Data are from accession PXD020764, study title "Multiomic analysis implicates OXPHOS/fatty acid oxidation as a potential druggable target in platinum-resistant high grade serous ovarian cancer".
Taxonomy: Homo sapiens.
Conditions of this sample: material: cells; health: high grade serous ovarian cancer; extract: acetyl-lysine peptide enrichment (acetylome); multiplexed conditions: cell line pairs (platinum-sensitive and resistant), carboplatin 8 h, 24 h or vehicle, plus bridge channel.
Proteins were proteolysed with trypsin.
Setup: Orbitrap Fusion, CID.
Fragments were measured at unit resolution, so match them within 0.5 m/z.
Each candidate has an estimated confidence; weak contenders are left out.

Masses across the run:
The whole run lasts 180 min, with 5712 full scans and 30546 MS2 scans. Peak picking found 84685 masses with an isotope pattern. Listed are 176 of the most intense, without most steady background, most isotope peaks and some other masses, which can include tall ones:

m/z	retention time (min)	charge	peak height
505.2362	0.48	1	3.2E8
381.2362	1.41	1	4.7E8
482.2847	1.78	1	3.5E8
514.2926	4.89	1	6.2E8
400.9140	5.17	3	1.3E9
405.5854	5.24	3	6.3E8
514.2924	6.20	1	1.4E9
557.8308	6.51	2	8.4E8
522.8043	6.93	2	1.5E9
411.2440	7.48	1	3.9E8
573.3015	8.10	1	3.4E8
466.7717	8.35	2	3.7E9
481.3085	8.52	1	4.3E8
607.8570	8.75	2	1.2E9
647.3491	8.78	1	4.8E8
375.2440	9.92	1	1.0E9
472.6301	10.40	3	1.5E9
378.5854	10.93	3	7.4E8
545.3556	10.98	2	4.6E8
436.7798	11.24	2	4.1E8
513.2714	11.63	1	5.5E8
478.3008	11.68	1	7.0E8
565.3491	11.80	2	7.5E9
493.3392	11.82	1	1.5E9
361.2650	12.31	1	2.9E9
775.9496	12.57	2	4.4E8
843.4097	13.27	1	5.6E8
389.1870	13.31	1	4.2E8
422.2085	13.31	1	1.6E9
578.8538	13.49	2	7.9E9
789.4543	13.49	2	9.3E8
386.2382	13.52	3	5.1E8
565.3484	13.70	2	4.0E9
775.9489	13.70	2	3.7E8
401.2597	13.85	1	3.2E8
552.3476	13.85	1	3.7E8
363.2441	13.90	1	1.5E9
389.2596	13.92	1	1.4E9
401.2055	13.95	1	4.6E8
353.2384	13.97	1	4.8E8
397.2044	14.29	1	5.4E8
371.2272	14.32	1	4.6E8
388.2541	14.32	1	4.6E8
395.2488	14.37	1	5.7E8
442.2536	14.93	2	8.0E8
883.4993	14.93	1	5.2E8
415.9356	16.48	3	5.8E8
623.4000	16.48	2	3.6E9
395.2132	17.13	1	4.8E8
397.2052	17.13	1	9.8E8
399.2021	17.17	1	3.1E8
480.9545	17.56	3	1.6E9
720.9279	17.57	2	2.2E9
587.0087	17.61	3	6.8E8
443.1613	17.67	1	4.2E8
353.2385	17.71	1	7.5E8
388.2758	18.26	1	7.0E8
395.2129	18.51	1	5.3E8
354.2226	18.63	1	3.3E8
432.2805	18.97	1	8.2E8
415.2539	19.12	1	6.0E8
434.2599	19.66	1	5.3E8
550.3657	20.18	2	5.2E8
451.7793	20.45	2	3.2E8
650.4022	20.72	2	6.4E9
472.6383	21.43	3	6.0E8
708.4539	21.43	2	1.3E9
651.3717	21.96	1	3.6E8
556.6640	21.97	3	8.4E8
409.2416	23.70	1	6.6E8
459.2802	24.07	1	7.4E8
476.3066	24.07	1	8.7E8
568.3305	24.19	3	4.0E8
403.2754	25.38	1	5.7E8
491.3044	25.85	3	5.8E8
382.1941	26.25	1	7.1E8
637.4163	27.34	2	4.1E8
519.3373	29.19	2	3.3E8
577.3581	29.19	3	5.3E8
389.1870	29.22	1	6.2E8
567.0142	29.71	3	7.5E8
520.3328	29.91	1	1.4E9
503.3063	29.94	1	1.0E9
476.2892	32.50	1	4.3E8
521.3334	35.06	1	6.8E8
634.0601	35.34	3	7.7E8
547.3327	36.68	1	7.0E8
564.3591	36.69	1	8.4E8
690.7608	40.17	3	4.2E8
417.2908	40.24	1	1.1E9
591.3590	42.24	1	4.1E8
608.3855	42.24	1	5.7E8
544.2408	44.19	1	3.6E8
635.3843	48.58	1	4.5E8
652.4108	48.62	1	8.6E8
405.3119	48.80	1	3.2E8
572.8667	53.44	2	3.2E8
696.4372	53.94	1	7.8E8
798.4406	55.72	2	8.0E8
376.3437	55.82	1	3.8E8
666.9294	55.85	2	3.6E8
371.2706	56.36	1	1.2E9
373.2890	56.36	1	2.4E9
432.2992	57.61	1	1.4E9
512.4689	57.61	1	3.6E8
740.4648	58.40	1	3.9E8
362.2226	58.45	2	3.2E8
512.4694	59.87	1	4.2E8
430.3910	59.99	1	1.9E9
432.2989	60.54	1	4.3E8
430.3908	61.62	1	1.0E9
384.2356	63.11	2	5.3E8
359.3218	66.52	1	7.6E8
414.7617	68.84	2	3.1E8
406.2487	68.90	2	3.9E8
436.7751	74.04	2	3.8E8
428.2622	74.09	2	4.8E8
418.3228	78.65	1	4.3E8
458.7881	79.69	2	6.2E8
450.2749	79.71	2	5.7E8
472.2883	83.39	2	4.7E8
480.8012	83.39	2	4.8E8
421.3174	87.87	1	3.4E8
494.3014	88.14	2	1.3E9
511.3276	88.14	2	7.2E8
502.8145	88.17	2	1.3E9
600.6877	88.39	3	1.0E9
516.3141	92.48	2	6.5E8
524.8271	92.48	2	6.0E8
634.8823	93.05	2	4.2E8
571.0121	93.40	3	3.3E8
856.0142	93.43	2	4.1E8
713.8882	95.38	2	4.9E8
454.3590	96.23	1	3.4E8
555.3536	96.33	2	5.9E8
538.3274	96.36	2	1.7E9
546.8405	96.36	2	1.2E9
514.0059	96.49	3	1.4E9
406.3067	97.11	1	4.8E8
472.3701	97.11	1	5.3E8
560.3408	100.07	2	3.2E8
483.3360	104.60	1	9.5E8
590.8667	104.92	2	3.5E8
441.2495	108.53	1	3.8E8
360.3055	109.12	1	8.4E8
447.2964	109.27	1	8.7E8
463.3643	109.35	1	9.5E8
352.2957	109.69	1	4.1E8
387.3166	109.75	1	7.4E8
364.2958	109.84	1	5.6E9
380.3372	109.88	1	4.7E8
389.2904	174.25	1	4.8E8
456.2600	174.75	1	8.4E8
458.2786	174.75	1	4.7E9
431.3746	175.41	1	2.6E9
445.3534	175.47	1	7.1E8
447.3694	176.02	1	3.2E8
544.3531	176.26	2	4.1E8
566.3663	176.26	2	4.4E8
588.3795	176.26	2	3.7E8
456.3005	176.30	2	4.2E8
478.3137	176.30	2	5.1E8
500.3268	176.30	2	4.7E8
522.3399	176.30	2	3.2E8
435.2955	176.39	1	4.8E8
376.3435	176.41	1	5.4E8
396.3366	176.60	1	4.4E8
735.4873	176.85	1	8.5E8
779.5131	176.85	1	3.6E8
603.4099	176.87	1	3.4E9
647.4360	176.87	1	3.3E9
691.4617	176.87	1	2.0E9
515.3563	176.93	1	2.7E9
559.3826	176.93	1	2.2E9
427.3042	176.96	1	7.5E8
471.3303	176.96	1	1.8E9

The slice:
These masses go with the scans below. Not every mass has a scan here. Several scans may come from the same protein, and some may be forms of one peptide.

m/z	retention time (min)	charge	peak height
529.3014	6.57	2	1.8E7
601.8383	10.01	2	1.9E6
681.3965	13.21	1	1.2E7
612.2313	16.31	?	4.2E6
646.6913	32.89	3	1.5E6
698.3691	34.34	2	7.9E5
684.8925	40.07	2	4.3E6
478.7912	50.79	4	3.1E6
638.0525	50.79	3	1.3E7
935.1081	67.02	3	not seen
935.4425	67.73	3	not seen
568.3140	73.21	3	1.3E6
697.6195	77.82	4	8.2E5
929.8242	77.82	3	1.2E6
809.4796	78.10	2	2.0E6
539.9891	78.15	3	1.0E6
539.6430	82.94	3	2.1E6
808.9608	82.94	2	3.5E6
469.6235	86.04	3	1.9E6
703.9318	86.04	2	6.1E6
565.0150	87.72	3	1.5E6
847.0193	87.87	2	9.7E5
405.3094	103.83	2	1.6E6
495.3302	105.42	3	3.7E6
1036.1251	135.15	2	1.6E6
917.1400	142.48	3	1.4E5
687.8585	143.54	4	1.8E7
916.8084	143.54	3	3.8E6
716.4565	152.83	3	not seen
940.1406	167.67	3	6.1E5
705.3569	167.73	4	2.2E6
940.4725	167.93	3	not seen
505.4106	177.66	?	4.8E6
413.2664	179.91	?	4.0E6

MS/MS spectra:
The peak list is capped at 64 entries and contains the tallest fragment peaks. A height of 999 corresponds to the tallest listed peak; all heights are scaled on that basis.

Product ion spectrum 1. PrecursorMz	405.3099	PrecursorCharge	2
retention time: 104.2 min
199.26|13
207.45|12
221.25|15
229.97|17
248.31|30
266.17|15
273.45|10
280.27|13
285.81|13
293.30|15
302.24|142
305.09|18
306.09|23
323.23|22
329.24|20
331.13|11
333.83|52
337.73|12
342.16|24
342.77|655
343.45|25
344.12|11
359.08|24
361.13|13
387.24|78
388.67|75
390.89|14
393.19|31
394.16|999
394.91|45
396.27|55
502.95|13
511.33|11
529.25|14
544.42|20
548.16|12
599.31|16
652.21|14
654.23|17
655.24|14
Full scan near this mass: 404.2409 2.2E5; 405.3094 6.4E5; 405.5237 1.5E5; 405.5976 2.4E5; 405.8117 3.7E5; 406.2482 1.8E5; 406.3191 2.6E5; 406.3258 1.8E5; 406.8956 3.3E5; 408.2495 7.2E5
Annotation: nothing assigned
Sequences that fit: unassigned

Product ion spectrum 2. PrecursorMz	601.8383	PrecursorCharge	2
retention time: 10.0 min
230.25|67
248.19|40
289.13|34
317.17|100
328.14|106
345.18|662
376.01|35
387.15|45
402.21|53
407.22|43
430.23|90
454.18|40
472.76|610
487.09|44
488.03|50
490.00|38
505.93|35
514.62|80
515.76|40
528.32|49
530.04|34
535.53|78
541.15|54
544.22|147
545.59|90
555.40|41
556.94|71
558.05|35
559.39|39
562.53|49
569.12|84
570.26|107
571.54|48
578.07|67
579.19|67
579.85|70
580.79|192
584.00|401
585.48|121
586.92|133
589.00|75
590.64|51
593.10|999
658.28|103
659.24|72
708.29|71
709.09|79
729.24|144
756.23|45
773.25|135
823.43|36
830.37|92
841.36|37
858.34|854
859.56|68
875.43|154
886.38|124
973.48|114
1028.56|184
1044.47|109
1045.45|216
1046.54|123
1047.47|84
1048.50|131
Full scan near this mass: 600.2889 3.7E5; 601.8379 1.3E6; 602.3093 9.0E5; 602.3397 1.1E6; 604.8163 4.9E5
Annotation:
* 345.18 = y2
* 773.25 = y6
* 387.15 = y6++
* 886.38 = y7
* 317.17 = b1
* 430.23 = b2
* 544.22 = b3
* 658.28 = b4
* 729.24 = b5
* 858.34 = b6
* 1028.56 = b7
* 328.14 = y2-NH3
* 756.23 = y6-NH3
* 841.36 = b6-NH3
* 289.13 = a1
* 402.21 = a2
* 830.37 = a6
* 593.10 = parent-H2O++
Sequences that fit:
  [TMT6plex]-SINNAEK[Acetyl]R [0.99]
Protein: Small ribosomal subunit protein uS8 (RPS15A, P62244)

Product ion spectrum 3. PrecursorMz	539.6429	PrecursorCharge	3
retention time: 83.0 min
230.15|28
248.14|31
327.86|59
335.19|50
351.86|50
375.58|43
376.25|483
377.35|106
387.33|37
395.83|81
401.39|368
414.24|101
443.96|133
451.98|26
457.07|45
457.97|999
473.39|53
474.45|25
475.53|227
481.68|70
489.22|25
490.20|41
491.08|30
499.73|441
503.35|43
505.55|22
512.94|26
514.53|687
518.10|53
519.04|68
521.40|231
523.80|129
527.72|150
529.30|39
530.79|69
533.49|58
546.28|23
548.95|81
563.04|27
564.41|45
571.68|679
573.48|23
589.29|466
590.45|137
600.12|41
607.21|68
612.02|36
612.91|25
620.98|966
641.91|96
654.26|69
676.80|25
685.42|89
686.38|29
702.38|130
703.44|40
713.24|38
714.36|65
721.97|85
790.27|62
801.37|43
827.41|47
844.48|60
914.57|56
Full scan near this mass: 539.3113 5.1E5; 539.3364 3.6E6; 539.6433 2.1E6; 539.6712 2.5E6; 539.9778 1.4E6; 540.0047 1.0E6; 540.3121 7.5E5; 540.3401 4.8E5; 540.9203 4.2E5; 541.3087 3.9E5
Annotation:
* 335.19 = y2
* 521.40 = y3
* 790.27 = y5
* 395.83 = y5++
* 714.36 = b5
* 827.41 = b6
* 499.73 = b7++
* 548.95 = b8++
* 641.91 = b9++
* 721.97 = b10++
* 414.24 = b6++ or a2
Sequences that fit:
  [TMT6plex]-VINTGIK[Acetyl]VWC[Carbamidomethyl]R [0.95]
Protein: RNA cytosine C(5)-methyltransferase NSUN2 (NSUN2, Q08J23)

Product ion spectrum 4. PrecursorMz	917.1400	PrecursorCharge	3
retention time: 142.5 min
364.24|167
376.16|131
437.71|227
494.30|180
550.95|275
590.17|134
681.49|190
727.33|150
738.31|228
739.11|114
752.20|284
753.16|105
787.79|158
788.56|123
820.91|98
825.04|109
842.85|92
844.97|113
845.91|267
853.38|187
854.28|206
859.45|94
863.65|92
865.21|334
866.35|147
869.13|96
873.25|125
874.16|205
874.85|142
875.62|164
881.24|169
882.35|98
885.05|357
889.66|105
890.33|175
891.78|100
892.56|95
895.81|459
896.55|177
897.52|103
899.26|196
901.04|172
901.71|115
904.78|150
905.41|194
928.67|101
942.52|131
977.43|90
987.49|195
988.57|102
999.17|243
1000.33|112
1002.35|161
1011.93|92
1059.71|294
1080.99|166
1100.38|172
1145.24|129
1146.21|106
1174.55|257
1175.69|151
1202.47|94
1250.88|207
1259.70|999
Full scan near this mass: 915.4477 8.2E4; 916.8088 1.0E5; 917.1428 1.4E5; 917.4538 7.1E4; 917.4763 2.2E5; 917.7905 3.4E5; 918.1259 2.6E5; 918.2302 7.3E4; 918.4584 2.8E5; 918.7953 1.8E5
Annotation:
* 752.20 = y6
* 865.21 = y7
* 1002.35 = y8
* 1174.55 = y10
* 1011.93 = y17++
* 590.17 = b3
* 727.33 = b4
* 364.24 = b4++
* 437.71 = b5++
* 987.49 = b6
* 494.30 = b6++
* 1100.38 = b7
* 681.49 = b9++
* 845.91 = b12++
* 1259.70 = b19++
* 874.16 = b5 or b13++
* 1080.99 = b16++ or y18++
* 753.16 = y6 iso1
* 866.35 = y7 iso1
* 988.57 = b6 iso1
* 1175.69 = y10 iso1
Sequences that fit:
  [TMT6plex]-VNFHFILFNN[Deamidated]VDGHLYELDGR [0.35]
  [TMT6plex]-VNFHFILFNNVDGHLYELDGR isolated at M+1 [0.30]
  [TMT6plex]-VNFHFILFN[Deamidated]NVDGHLYELDGR [0.25]
Protein: Ubiquitin carboxyl-terminal hydrolase isozyme L1 (UCHL1, P09936)

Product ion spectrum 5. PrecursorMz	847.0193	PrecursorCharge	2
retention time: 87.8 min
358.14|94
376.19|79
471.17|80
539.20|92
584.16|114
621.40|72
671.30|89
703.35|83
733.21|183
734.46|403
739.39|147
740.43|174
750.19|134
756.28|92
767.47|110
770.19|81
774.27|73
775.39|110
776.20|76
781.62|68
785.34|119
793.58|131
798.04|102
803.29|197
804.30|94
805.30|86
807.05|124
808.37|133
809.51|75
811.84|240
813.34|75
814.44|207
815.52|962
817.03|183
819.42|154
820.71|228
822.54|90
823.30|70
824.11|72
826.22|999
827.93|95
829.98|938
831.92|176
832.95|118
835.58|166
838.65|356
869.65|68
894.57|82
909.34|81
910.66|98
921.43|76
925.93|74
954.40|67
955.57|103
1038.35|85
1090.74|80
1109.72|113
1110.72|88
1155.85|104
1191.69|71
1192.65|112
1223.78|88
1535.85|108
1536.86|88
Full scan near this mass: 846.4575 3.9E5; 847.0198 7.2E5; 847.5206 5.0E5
Annotation:
* 376.19 = y1
* 539.20 = y2
* 739.39 = y4
* 909.34 = y5
* 1109.72 = y7
* 358.14 = b1
* 471.17 = b2
* 584.16 = b3
* 671.30 = b4
* 954.40 = b6
* 767.47 = b5-NH3
* 1110.72 = y7 iso1
Sequences that fit:
  [TMT6plex]-QLLSLK[Acetyl]AEYK[TMT6plex] [0.90]
Protein: Bifunctional glutamate/proline--tRNA ligase (EPRS1, P07814)

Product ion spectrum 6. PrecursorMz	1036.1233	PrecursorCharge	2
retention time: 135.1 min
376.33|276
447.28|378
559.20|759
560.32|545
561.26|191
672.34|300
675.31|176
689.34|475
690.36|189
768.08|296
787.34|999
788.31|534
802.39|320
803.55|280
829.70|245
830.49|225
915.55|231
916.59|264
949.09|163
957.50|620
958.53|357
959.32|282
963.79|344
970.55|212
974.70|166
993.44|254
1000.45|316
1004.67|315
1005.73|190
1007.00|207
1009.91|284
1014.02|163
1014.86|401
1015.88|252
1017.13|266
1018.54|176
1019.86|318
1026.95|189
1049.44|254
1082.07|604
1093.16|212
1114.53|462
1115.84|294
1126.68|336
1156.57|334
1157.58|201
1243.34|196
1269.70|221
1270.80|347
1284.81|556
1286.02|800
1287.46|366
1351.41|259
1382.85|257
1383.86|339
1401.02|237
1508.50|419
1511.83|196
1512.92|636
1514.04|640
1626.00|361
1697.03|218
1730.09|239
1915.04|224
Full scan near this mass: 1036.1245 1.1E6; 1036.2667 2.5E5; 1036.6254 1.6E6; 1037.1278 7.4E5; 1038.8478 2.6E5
Annotation:
* 376.33 = y1
* 447.28 = y2
* 689.34 = y4
* 802.39 = y5
* 915.55 = y6
* 1114.53 = y8
* 1284.81 = y9
* 1512.92 = y11
* 559.20 = b3
* 672.34 = b4
* 787.34 = b5
* 957.50 = b6
* 1156.57 = b8
* 1269.70 = b9
* 1382.85 = b10
* 1511.83 = b11
* 1026.95 = parent-H2O++
* 690.36 = y4 iso1
* 788.31 = b5 iso1
* 958.53 = b6 iso1
* 1157.58 = b8 iso1
* 1514.04 = y11 iso1
Sequences that fit:
  [TMT6plex]-LTDLDK[Acetyl]AQLLEIAK[TMT6plex] [0.99]
Protein: Protein SON (SON, P18583)

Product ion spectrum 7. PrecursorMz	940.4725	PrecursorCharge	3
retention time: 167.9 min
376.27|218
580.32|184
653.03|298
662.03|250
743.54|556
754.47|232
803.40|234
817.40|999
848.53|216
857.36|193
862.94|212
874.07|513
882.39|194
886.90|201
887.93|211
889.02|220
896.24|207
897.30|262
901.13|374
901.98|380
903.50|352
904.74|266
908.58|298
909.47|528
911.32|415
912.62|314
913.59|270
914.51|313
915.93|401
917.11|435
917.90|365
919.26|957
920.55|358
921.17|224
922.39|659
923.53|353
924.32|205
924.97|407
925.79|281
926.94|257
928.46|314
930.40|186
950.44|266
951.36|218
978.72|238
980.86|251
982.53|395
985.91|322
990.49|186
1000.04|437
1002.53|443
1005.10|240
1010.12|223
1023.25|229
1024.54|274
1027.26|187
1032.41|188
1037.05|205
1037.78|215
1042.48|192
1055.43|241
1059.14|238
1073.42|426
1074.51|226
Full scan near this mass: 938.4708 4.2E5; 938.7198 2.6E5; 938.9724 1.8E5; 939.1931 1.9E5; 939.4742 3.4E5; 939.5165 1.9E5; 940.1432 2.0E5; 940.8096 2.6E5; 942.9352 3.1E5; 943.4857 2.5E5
Annotation:
* 754.47 = y6
* 1002.53 = y8
* 1073.42 = y9
* 874.07 = y14++
* 1000.04 = y16++
* 580.32 = b8++
* 662.03 = b9++
* 743.54 = b10++
* 803.40 = b5-NH3
* 1055.43 = b7-NH3 or y9-H2O
* 1074.51 = y9 iso1
Sequences that fit:
  [TMT6plex]-LQEGYDHSYYFIATFITDHIR isolated at M+1 [0.85]
Protein: S-formylglutathione hydrolase (ESD, P10768)

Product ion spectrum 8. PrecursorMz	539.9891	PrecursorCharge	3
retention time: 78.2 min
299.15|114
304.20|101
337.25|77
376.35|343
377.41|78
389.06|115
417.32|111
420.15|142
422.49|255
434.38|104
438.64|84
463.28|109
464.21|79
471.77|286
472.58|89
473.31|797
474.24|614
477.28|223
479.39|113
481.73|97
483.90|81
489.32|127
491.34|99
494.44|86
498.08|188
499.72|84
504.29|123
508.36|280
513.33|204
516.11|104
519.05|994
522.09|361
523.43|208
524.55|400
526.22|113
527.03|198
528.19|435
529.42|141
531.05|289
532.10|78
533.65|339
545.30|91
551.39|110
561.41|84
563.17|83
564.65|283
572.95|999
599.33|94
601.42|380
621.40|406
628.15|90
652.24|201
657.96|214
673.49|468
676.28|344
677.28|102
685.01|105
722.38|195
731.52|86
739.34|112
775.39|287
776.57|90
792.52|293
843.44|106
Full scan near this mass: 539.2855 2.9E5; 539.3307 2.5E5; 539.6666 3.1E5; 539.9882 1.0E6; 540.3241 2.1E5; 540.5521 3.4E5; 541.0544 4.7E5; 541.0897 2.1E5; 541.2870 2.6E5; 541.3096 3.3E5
Annotation:
* 304.20 = y2
* 417.32 = y3
* 673.49 = y6
* 337.25 = y6++
* 843.44 = y7
* 422.49 = y7++
* 471.77 = y8++
* 563.17 = b3
* 676.28 = b4
* 775.39 = b5
* 473.31 = b6++
* 572.95 = b8++
* 601.42 = b9++
* 657.96 = b10++
* 722.38 = b11++
* 545.30 = y5 or b3-H2O
* 677.28 = b4 iso1
* 776.57 = b5 iso1
Sequences that fit:
  [TMT6plex]-YIGIVK[Acetyl]QAGLER [0.99]
Protein: Heterogeneous nuclear ribonucleoprotein F (HNRNPF, P52597)

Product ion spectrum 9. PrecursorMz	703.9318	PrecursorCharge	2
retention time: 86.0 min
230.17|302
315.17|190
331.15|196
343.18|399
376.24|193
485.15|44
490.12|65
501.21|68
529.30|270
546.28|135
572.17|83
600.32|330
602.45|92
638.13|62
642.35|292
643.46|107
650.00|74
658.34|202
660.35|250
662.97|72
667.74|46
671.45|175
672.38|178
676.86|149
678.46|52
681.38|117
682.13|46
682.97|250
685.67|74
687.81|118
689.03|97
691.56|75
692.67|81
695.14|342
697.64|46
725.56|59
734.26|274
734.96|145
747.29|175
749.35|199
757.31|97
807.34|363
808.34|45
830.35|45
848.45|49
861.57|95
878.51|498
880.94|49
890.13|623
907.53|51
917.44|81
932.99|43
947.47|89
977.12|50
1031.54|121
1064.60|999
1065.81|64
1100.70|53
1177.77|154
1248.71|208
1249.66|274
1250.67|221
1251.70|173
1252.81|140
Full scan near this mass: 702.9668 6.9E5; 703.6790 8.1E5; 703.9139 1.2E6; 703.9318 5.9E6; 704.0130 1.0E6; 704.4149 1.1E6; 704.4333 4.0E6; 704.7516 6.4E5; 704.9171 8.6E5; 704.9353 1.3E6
Annotation:
* 376.24 = y1
* 546.28 = y2
* 660.35 = y3
* 807.34 = y4
* 878.51 = y5
* 1064.60 = y6
* 343.18 = b1
* 529.30 = b2
* 600.32 = b3
* 747.29 = b4
* 1031.54 = b6
* 642.35 = y3-H2O
* 315.17 = a1
* 501.21 = a2
* 695.14 = parent-H2O++
* 643.46 = y3-H2O iso1
* 808.34 = y4 iso1
Sequences that fit:
  [TMT6plex]-IWAFNK[Acetyl]K[TMT6plex] [0.99]
Protein: Bifunctional glutamate/proline--tRNA ligase (EPRS1, P07814)

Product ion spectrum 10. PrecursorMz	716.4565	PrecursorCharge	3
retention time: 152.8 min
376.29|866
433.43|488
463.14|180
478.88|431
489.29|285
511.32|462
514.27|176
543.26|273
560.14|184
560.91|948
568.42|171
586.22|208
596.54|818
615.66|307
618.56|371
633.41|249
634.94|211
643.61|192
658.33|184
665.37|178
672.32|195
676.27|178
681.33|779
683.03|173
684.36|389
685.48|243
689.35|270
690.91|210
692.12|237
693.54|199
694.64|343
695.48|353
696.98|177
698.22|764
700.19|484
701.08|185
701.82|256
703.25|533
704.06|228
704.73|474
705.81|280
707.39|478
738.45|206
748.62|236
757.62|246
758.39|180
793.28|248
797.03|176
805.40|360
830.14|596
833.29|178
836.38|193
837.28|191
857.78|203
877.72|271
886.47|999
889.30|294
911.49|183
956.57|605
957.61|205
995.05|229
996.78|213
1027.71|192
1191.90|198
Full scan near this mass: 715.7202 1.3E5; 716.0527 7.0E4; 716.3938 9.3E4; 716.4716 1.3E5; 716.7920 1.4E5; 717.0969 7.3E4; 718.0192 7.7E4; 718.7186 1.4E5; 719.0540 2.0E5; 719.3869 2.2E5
Annotation:
* 376.29 = y1
* 489.29 = y2
* 956.57 = y6
* 478.88 = y6++
* 1027.71 = y7
* 514.27 = y7++
* 738.45 = b5
* 511.32 = b8++
* 560.91 = b9++
* 1191.90 = b10
* 596.54 = b10++
* 830.14 = b14++
* 886.47 = b15++
* 543.26 = y3-NH3
* 877.72 = b15-H2O++
* 957.61 = y6 iso1
Sequences that fit:
  [TMT6plex]-GLLPQLLGVAPEK[Acetyl]AIK[TMT6plex] [0.60]
  [TMT6plex]-GLIPQLIGVAPEK[Acetyl]AIK[TMT6plex] [0.30]
Protein: Electrogenic aspartate/glutamate antiporter SLC25A13, mitochondrial (SLC25A13, Q9UJS0) (or a close relative)

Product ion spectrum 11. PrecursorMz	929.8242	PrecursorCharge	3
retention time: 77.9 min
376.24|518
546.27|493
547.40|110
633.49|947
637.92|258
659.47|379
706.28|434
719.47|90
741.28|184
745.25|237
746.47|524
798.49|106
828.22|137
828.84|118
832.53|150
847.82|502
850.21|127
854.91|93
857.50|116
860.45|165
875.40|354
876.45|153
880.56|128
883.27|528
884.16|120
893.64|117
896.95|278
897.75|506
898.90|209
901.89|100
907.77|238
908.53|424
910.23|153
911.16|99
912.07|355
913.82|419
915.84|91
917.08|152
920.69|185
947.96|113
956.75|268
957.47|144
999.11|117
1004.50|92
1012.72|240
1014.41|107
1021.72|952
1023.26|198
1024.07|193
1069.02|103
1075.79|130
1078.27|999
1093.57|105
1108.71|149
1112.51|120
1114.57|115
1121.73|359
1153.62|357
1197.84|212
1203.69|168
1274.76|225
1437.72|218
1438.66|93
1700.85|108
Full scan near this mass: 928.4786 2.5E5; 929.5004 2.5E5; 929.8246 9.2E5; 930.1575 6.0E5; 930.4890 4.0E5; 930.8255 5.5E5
Annotation:
* 376.24 = y1
* 546.27 = y2
* 633.49 = y3
* 875.40 = y5
* 1093.57 = y7
* 1114.57 = y17++
* 659.47 = b4
* 860.45 = b6
* 1203.69 = b9
* 1274.76 = b10
* 637.92 = b10++
* 1437.72 = b11
* 719.47 = b11++
* 847.82 = b13++
* 883.27 = b14++
* 1078.27 = b17++
* 1121.73 = b18++
* 947.96 = b15-H2O++
* 1069.02 = b17-H2O++
* 1112.51 = b18-H2O++
* 1197.84 = b19-H2O++
* 832.53 = a6
* 746.47 = y4 or b5
* 1012.72 = b16-H2O++ or y15-H2O++
* 1021.72 = y15++ or b16++
* 1075.79 = b8 or y7-H2O
* 547.40 = y2 iso1
* 876.45 = y5 iso1
* 1438.66 = b11 iso1
Sequences that fit:
  [TMT6plex]-QTTVSNSQQAYQEAFEISK[Acetyl]K[TMT6plex] [0.99]
Protein: 14-3-3 protein beta/alpha (YWHAB, P31946)

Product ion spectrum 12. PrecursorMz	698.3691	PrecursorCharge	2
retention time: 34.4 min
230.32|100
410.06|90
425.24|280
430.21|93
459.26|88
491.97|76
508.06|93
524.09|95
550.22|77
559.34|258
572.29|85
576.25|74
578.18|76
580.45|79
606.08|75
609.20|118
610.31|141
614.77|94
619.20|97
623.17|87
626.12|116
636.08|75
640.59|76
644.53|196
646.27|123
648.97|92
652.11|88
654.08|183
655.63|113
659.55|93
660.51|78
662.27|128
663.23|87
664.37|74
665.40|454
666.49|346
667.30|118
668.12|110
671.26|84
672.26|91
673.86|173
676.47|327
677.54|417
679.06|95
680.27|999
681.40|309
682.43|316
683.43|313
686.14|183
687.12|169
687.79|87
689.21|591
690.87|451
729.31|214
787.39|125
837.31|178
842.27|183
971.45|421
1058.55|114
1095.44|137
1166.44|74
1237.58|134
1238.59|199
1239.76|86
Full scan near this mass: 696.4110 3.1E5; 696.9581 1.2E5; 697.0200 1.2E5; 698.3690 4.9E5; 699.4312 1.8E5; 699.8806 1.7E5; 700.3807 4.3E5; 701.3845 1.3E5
Annotation:
* 425.24 = y3
* 837.31 = y6
* 1095.44 = y8
* 430.21 = b2
* 559.34 = b3
* 729.31 = b4
* 842.27 = b5
* 971.45 = b6
* 1058.55 = b7
* 689.21 = parent-H2O++
Sequences that fit:
  [TMT6plex]-AEEK[Acetyl]LESYR [0.99]
Protein: G patch domain-containing protein 11 (GPATCH11, Q8N954)

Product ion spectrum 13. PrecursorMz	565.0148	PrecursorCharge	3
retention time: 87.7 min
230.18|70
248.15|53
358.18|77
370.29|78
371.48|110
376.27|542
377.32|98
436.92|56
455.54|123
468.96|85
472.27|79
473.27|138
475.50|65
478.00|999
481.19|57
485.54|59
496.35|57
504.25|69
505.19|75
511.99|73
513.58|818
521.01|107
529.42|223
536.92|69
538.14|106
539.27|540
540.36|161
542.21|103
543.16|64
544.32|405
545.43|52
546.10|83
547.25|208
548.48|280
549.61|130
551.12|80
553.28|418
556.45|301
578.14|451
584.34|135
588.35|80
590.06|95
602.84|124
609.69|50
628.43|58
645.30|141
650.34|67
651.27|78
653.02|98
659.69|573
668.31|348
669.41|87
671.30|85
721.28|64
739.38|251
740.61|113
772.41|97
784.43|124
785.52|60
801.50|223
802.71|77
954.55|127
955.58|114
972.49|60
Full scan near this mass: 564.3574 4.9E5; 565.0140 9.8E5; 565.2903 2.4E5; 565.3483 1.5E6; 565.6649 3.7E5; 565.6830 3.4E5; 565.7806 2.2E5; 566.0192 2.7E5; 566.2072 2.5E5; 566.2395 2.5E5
Same neutral mass as scan 5, at another charge and at about the same time. The peaks in common include scan 5's b3, b4, b6, y1, y2 and y4.
Annotation:
* 376.27 = y1
* 539.27 = y2
* 668.31 = y3
* 739.38 = y4
* 370.29 = y4++
* 455.54 = y5++
* 511.99 = y6++
* 584.34 = b3
* 671.30 = b4
* 784.43 = b5
* 954.55 = b6
* 478.00 = b6++
* 513.58 = b7++
* 578.14 = b8++
* 659.69 = b9++
* 651.27 = y3-NH3
* 721.28 = y4-H2O
* 602.84 = y8-H2O++
* 468.96 = b6-H2O++
* 504.25 = b7-H2O++
* 556.45 = a3
* 377.32 = y1 iso1
* 540.36 = y2 iso1
* 669.41 = y3 iso1
* 785.52 = b5 iso1
Sequences that fit:
  [TMT6plex]-QLLSLK[Acetyl]AEYK[TMT6plex] [0.99]
Protein: Bifunctional glutamate/proline--tRNA ligase (EPRS1, P07814)

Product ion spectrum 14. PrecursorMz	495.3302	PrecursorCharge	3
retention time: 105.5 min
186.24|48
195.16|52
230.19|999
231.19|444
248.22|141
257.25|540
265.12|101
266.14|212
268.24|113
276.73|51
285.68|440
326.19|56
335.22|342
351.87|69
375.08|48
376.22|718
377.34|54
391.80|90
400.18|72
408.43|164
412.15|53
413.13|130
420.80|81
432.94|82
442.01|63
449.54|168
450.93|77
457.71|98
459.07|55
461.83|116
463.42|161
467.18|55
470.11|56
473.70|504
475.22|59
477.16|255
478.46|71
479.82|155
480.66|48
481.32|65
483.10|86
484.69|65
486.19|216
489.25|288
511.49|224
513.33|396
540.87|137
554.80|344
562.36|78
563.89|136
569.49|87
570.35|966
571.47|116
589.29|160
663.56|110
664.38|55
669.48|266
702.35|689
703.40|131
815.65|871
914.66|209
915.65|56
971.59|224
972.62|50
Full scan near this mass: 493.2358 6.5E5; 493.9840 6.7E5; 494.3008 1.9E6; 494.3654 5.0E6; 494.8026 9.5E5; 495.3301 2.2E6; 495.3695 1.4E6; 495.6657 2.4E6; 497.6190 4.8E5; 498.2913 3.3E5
Annotation:
* 376.22 = y1
* 513.33 = y2
* 257.25 = y2++
* 570.35 = y3
* 285.68 = y3++
* 669.48 = y4
* 335.22 = y4++
* 391.80 = y5++
* 589.29 = b3
* 702.35 = b4
* 351.87 = b4++
* 815.65 = b5
* 408.43 = b5++
* 914.66 = b6
* 457.71 = b6++
* 971.59 = b7
* 486.19 = b7++
* 554.80 = b8++
* 377.34 = y1 iso1
* 571.47 = y3 iso1
* 703.40 = b4 iso1
* 915.65 = b6 iso1
* 972.62 = b7 iso1
Sequences that fit:
  [TMT6plex]-VIFLLVGHK[TMT6plex] [0.75]
  [TMT6plex]-IVFLLVGHK[TMT6plex] [0.15]

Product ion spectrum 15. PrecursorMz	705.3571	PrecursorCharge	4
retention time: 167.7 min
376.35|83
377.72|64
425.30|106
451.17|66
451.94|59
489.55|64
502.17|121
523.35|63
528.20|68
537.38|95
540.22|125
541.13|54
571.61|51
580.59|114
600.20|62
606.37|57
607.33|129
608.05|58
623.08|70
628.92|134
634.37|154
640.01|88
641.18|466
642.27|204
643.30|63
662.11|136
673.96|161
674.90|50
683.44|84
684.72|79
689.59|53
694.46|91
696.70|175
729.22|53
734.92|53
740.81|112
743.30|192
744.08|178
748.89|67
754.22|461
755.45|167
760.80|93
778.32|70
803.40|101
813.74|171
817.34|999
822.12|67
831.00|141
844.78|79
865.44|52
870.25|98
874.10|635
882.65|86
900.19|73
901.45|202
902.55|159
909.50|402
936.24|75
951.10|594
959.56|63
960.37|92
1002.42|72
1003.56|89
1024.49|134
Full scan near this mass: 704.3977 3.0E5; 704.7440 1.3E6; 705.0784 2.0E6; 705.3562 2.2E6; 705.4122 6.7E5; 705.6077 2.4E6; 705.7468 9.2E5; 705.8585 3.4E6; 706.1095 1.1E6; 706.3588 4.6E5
Annotation:
* 425.30 = y3
* 540.22 = y4
* 641.18 = y5
* 754.22 = y6
* 377.72 = y6++
* 901.45 = y7
* 451.17 = y7++
* 1002.42 = y8
* 748.89 = y12++
* 874.10 = y14++
* 600.20 = b3
* 743.30 = b10++
* 817.34 = b11++
* 959.56 = b14++
* 803.40 = b5-NH3
* 541.13 = y4 iso1
* 642.27 = y5 iso1
Sequences that fit:
  [TMT6plex]-LQEGYDHSYYFIATFITDHIR [0.99]
Protein: S-formylglutathione hydrolase (ESD, P10768)

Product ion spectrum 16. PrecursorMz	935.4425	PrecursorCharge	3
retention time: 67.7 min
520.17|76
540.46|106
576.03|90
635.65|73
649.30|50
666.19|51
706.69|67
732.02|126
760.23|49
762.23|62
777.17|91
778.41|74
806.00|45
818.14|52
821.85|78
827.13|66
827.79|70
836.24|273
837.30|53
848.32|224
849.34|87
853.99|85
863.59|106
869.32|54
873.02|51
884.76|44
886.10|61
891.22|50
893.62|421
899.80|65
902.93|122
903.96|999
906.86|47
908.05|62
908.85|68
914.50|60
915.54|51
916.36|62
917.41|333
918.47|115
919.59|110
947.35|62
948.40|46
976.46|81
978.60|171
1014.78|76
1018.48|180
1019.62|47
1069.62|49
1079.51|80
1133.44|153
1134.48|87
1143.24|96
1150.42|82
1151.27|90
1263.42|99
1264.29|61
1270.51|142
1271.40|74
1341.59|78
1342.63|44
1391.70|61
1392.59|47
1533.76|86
Annotation:
* 520.17 = y4
* 649.30 = y5
* 777.17 = y6
* 848.32 = y7
* 947.35 = y8
* 1018.48 = y9
* 1133.44 = y10
* 1270.51 = y11
* 635.65 = y11++
* 1341.59 = y12
* 706.69 = y13++
* 666.19 = b3
* 1079.51 = b6
* 540.46 = b6++
* 1150.42 = b7
* 1263.42 = b8
* 1391.70 = b9
* 732.02 = b10++
* 1533.76 = b11
* 893.62 = b13++
* 978.60 = b15++
* 760.23 = y6-NH3
* 853.99 = y16-H2O++
* 576.03 = b7++ or y16+++
* 836.24 = b4 or b12++
* 849.34 = y7 iso1
* 948.40 = y8 iso1
* 1019.62 = y9 iso1
* 1134.48 = y10 iso1
* 1264.29 = b8 iso1
* 1271.40 = y11 iso1
* 1342.63 = y12 iso1
* 1392.59 = b9 iso1
Sequences that fit:
  [TMT6plex]-C[Carbamidomethyl]FEK[Acetyl]NEAIQAAHDAVAQEGQC[Carbamidomethyl]R isolated at M+1 [0.99]
Protein: Ubiquitin carboxyl-terminal hydrolase isozyme L1 (UCHL1, P09936)

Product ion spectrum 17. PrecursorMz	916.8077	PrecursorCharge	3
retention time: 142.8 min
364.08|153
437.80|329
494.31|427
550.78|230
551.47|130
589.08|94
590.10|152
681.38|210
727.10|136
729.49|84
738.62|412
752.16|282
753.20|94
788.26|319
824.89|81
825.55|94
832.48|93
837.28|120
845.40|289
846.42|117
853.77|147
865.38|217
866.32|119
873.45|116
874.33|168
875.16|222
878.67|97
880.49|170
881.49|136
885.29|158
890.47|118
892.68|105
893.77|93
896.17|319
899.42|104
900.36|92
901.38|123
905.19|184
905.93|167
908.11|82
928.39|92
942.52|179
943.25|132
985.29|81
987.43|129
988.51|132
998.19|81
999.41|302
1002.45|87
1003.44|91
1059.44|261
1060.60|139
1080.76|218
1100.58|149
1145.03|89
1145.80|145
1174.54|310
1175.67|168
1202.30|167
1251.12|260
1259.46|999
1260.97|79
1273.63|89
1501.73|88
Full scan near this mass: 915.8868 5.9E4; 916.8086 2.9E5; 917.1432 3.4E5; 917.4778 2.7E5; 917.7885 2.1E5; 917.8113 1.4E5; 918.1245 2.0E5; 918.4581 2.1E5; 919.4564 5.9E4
Annotation:
* 589.08 = y5
* 752.16 = y6
* 865.38 = y7
* 1002.45 = y8
* 1059.44 = y9
* 1174.54 = y10
* 1273.63 = y11
* 1501.73 = y13
* 824.89 = y14++
* 590.10 = b3
* 364.08 = b4++
* 874.33 = b5
* 437.80 = b5++
* 987.43 = b6
* 494.31 = b6++
* 1100.58 = b7
* 550.78 = b7++
* 681.38 = b9++
* 738.62 = b10++
* 788.26 = b11++
* 845.40 = b12++
* 942.52 = b14++
* 999.41 = b15++
* 1080.76 = b16++
* 1259.46 = b19++
* 729.49 = b10-H2O++
* 753.20 = y6 iso1
* 866.32 = y7 iso1
* 1060.60 = y9 iso1
* 1175.67 = y10 iso1
Sequences that fit:
  [TMT6plex]-VNFHFILFNNVDGHLYELDGR [0.99]
Protein: Ubiquitin carboxyl-terminal hydrolase isozyme L1 (UCHL1, P09936)

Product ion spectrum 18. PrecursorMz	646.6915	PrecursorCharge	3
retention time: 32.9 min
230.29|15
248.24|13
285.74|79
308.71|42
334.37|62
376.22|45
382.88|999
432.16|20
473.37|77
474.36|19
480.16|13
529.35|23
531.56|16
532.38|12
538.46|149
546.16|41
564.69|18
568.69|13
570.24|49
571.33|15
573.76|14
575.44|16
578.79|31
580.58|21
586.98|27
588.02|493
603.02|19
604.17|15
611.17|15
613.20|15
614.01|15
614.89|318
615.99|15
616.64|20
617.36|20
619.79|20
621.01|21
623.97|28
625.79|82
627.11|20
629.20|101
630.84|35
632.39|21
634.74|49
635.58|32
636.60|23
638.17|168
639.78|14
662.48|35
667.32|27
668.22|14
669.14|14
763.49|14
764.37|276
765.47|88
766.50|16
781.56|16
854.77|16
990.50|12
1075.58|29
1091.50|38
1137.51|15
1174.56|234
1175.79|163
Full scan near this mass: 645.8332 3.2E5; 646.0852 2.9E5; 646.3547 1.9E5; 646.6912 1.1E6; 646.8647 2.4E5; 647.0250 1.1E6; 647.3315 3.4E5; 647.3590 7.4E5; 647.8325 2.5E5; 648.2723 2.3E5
Annotation:
* 376.22 = y1
* 473.37 = y2
* 570.24 = y3
* 285.74 = y3++
* 667.32 = y4
* 334.37 = y4++
* 764.37 = y5
* 382.88 = y5++
* 1075.58 = b8
* 538.46 = b8++
* 1174.56 = b9
* 588.02 = b9++
* 638.17 = y9-NH3++
* 629.20 = b5-H2O
* 529.35 = b8-H2O++
* 578.79 = b9-H2O++
* 474.36 = y2 iso1
* 571.33 = y3 iso1
* 668.22 = y4 iso1
* 765.47 = y5 iso1
Sequences that fit:
  [TMT6plex]-ESSGGEK[Acetyl]EVPPPPK[TMT6plex] [0.90]
Protein: Protein SON (SON, P18583)

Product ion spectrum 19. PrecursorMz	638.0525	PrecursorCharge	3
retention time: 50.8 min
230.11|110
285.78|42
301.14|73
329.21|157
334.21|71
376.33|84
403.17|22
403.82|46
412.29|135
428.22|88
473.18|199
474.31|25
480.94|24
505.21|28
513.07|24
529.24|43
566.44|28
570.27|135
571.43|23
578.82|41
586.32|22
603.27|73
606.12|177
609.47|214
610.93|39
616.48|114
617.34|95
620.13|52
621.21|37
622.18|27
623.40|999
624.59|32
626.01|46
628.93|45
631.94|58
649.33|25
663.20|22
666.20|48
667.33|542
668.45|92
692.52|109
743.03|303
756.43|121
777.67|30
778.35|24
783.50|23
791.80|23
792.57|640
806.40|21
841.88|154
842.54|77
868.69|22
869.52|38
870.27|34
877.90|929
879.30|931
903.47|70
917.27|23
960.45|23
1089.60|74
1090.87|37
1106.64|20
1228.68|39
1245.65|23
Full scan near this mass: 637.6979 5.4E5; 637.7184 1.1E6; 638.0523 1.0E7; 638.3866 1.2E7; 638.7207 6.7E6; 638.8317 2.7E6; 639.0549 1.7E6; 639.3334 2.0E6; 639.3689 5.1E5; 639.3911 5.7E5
Annotation:
* 376.33 = y1
* 473.18 = y2
* 570.27 = y3
* 285.78 = y3++
* 667.33 = y4
* 334.21 = y4++
* 412.29 = y5++
* 505.21 = y7++
* 578.82 = y8++
* 692.52 = y10++
* 743.03 = y11++
* 792.57 = y12++
* 329.21 = b1
* 428.22 = b2
* 529.24 = b3
* 586.32 = b4
* 756.43 = b5
* 903.47 = b6
* 960.45 = b7
* 1089.60 = b8
* 1245.65 = b9
* 623.40 = b9++
* 649.33 = y4-H2O
* 806.40 = y5-NH3
* 301.14 = a1
* 474.31 = y2 iso1
* 571.43 = y3 iso1
* 668.45 = y4 iso1
Sequences that fit:
  [TMT6plex]-VVTGK[Acetyl]FGERPPPK[TMT6plex] [0.99]
Protein: Isoform 7 of Recombining binding protein suppressor of hairless (RBPJ, Q06330-7)

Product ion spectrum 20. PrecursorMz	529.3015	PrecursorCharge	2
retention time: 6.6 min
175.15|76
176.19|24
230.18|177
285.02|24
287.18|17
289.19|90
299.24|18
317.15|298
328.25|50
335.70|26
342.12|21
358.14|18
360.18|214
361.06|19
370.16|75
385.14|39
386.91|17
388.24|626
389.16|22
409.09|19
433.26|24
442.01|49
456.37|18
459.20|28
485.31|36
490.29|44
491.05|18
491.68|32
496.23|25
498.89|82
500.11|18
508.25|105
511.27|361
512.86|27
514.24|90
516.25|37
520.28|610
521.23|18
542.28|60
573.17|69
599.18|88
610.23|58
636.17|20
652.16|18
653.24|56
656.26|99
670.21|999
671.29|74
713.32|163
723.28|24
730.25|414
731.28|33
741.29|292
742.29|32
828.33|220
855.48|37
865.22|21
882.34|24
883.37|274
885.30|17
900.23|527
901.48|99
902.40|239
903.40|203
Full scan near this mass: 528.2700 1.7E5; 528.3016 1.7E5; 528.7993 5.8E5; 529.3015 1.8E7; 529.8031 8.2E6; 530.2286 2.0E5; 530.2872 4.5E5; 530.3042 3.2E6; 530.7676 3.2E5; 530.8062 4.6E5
Annotation:
* 175.15 = y1
* 459.20 = y4
* 230.18 = y4++
* 516.25 = y5
* 573.17 = y6
* 670.21 = y7
* 335.70 = y7++
* 741.29 = y8
* 317.15 = b1
* 388.24 = b2
* 485.31 = b3
* 542.28 = b4
* 599.18 = b5
* 656.26 = b6
* 713.32 = b7
* 883.37 = b8
* 385.14 = y3-NH3
* 653.24 = y7-NH3
* 723.28 = y8-H2O
* 370.16 = b2-H2O
* 289.19 = a1
* 360.18 = a2
* 514.24 = a4
* 855.48 = a8
* 520.28 = parent-H2O++
* 389.16 = b2 iso1
* 671.29 = y7 iso1
* 742.29 = y8 iso1
Sequences that fit:
  [TMT6plex]-SAPGGGGK[Acetyl]R [0.99]
Protein: LIM and SH3 domain protein 1 (LASP1, Q14847)

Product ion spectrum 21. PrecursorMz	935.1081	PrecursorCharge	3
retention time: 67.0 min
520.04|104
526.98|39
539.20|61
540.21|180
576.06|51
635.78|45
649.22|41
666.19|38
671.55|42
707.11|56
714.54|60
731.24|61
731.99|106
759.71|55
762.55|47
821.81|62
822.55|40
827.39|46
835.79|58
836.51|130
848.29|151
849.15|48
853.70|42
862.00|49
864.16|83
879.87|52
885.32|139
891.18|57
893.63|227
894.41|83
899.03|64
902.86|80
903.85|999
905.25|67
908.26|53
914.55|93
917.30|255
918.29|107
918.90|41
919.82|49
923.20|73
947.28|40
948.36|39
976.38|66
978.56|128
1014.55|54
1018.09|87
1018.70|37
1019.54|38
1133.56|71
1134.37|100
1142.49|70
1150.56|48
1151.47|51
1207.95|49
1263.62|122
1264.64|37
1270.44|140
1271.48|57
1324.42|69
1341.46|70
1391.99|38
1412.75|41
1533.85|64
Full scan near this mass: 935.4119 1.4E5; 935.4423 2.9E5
Annotation:
* 520.04 = y4
* 649.22 = y5
* 848.29 = y7
* 947.28 = y8
* 1018.09 = y9
* 1270.44 = y11
* 635.78 = y11++
* 1341.46 = y12
* 1134.37 = y20++
* 666.19 = b3
* 540.21 = b6++
* 1150.56 = b7
* 1263.62 = b8
* 731.99 = b10++
* 1533.85 = b11
* 835.79 = b12++
* 893.63 = b13++
* 978.56 = b15++
* 1142.49 = b18++
* 849.15 = y7 iso1
* 1264.64 = b8 iso1
* 1271.48 = y11 iso1
Sequences that fit:
  [TMT6plex]-C[Carbamidomethyl]FEK[Acetyl]NEAIQAAHDAVAQEGQC[Carbamidomethyl]R [0.99]
Protein: Ubiquitin carboxyl-terminal hydrolase isozyme L1 (UCHL1, P09936)

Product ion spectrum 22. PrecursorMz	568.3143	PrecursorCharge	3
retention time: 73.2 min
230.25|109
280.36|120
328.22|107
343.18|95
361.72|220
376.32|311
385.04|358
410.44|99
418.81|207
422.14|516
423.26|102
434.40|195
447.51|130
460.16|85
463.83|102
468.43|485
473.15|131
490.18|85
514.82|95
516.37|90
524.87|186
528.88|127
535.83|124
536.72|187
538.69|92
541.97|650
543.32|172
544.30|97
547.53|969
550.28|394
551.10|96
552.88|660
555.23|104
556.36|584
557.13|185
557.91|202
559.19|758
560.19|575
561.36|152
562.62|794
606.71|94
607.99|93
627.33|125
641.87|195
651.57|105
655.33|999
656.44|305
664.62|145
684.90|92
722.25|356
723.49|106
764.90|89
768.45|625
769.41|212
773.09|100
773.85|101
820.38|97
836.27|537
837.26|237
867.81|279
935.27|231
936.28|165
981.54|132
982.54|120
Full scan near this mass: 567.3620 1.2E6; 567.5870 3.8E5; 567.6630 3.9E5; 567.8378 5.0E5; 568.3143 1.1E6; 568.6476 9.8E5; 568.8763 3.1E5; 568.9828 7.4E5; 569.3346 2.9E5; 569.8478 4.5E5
Annotation:
* 422.14 = y3
* 559.19 = y4
* 722.25 = y5
* 361.72 = y5++
* 836.27 = y6
* 418.81 = y6++
* 935.27 = y7
* 524.87 = y8++
* 655.33 = b4
* 768.45 = b5
* 434.40 = b6++
* 981.54 = b7
* 684.90 = b10++
* 764.90 = b11++
* 627.33 = a4
* 468.43 = y7++ or y11+++
* 562.62 = parent-H2O+++
* 423.26 = y3 iso1
* 656.44 = b4 iso1
* 769.41 = b5 iso1
* 837.26 = y6 iso1
* 936.28 = y7 iso1
Sequences that fit:
  [TMT6plex]-ALQLLVNYHSC[Carbamidomethyl]R [0.99]
Protein: Alpha-tocopherol transfer protein-like (TTPAL, Q9BTX7)

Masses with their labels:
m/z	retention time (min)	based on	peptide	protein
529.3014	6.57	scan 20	[TMT6plex]-SAPGGGGK[Acetyl]R	LASP1
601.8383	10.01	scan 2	[TMT6plex]-SINNAEK[Acetyl]R	RPS15A
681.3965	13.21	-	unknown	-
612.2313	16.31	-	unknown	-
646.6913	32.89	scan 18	[TMT6plex]-ESSGGEK[Acetyl]EVPPPPK[TMT6plex]	SON
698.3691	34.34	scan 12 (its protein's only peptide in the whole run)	[TMT6plex]-AEEK[Acetyl]LESYR	GPATCH11 (rests on one peptide)
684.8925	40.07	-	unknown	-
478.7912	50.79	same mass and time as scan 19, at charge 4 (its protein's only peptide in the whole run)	[TMT6plex]-VVTGK[Acetyl]FGERPPPK[TMT6plex]	RBPJ (rests on one peptide)
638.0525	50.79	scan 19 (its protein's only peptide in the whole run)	[TMT6plex]-VVTGK[Acetyl]FGERPPPK[TMT6plex]	RBPJ (rests on one peptide)
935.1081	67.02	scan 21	[TMT6plex]-C[Carbamidomethyl]FEK[Acetyl]NEAIQAAHDAVAQEGQC[Carbamidomethyl]R	UCHL1
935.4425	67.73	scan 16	[TMT6plex]-C[Carbamidomethyl]FEK[Acetyl]NEAIQAAHDAVAQEGQC[Carbamidomethyl]R isolated at M+1	UCHL1
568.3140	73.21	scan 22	[TMT6plex]-ALQLLVNYHSC[Carbamidomethyl]R	TTPAL
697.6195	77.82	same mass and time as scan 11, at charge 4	[TMT6plex]-QTTVSNSQQAYQEAFEISK[Acetyl]K[TMT6plex]	YWHAB
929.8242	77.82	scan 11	[TMT6plex]-QTTVSNSQQAYQEAFEISK[Acetyl]K[TMT6plex]	YWHAB
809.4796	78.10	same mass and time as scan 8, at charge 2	[TMT6plex]-YIGIVK[Acetyl]QAGLER	HNRNPF
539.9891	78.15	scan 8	[TMT6plex]-YIGIVK[Acetyl]QAGLER	HNRNPF
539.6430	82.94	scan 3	[TMT6plex]-VINTGIK[Acetyl]VWC[Carbamidomethyl]R	NSUN2
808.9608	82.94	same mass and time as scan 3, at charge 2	[TMT6plex]-VINTGIK[Acetyl]VWC[Carbamidomethyl]R	NSUN2
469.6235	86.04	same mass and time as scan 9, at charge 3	[TMT6plex]-IWAFNK[Acetyl]K[TMT6plex]	EPRS1
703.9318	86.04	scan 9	[TMT6plex]-IWAFNK[Acetyl]K[TMT6plex]	EPRS1
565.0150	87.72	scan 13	[TMT6plex]-QLLSLK[Acetyl]AEYK[TMT6plex]	EPRS1
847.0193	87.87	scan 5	[TMT6plex]-QLLSLK[Acetyl]AEYK[TMT6plex]	EPRS1
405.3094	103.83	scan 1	unknown	-
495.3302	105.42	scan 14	[TMT6plex]-VIFLLVGHK[TMT6plex] (uncertain)	-
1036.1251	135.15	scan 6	[TMT6plex]-LTDLDK[Acetyl]AQLLEIAK[TMT6plex]	SON
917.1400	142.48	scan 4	[TMT6plex]-VNFHFILFNN[Deamidated]VDGHLYELDGR (modification uncertain)	UCHL1
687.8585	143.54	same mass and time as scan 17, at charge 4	[TMT6plex]-VNFHFILFNNVDGHLYELDGR	UCHL1
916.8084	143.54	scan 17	[TMT6plex]-VNFHFILFNNVDGHLYELDGR	UCHL1
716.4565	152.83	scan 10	[TMT6plex]-GLLPQLLGVAPEK[Acetyl]AIK[TMT6plex] (I or L uncertain)	SLC25A13 (or a close relative)
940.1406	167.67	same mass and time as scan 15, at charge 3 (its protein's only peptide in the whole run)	[TMT6plex]-LQEGYDHSYYFIATFITDHIR	ESD (rests on one peptide)
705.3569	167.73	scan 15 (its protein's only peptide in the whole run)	[TMT6plex]-LQEGYDHSYYFIATFITDHIR	ESD (rests on one peptide)
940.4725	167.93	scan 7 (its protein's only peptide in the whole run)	[TMT6plex]-LQEGYDHSYYFIATFITDHIR isolated at M+1	ESD (rests on one peptide)
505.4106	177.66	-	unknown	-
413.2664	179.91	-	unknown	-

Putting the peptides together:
- Scans 4, 16, 17 and 21: 2 peptides of Ubiquitin carboxyl-terminal hydrolase isozyme L1 (UCHL1, P09936). These scans cover residues 132-153 and 158-178 of its 223 residues.
- Scans 5, 9 and 13: 2 peptides of Bifunctional glutamate/proline--tRNA ligase (EPRS1, P07814). These scans cover residues 492-498 and 783-792 of its 1512 residues.
- Scans 6 and 18: 2 peptides of Protein SON (SON, P18583). These scans cover residues 1700-1713 and 2050-2063 of its 2426 residues.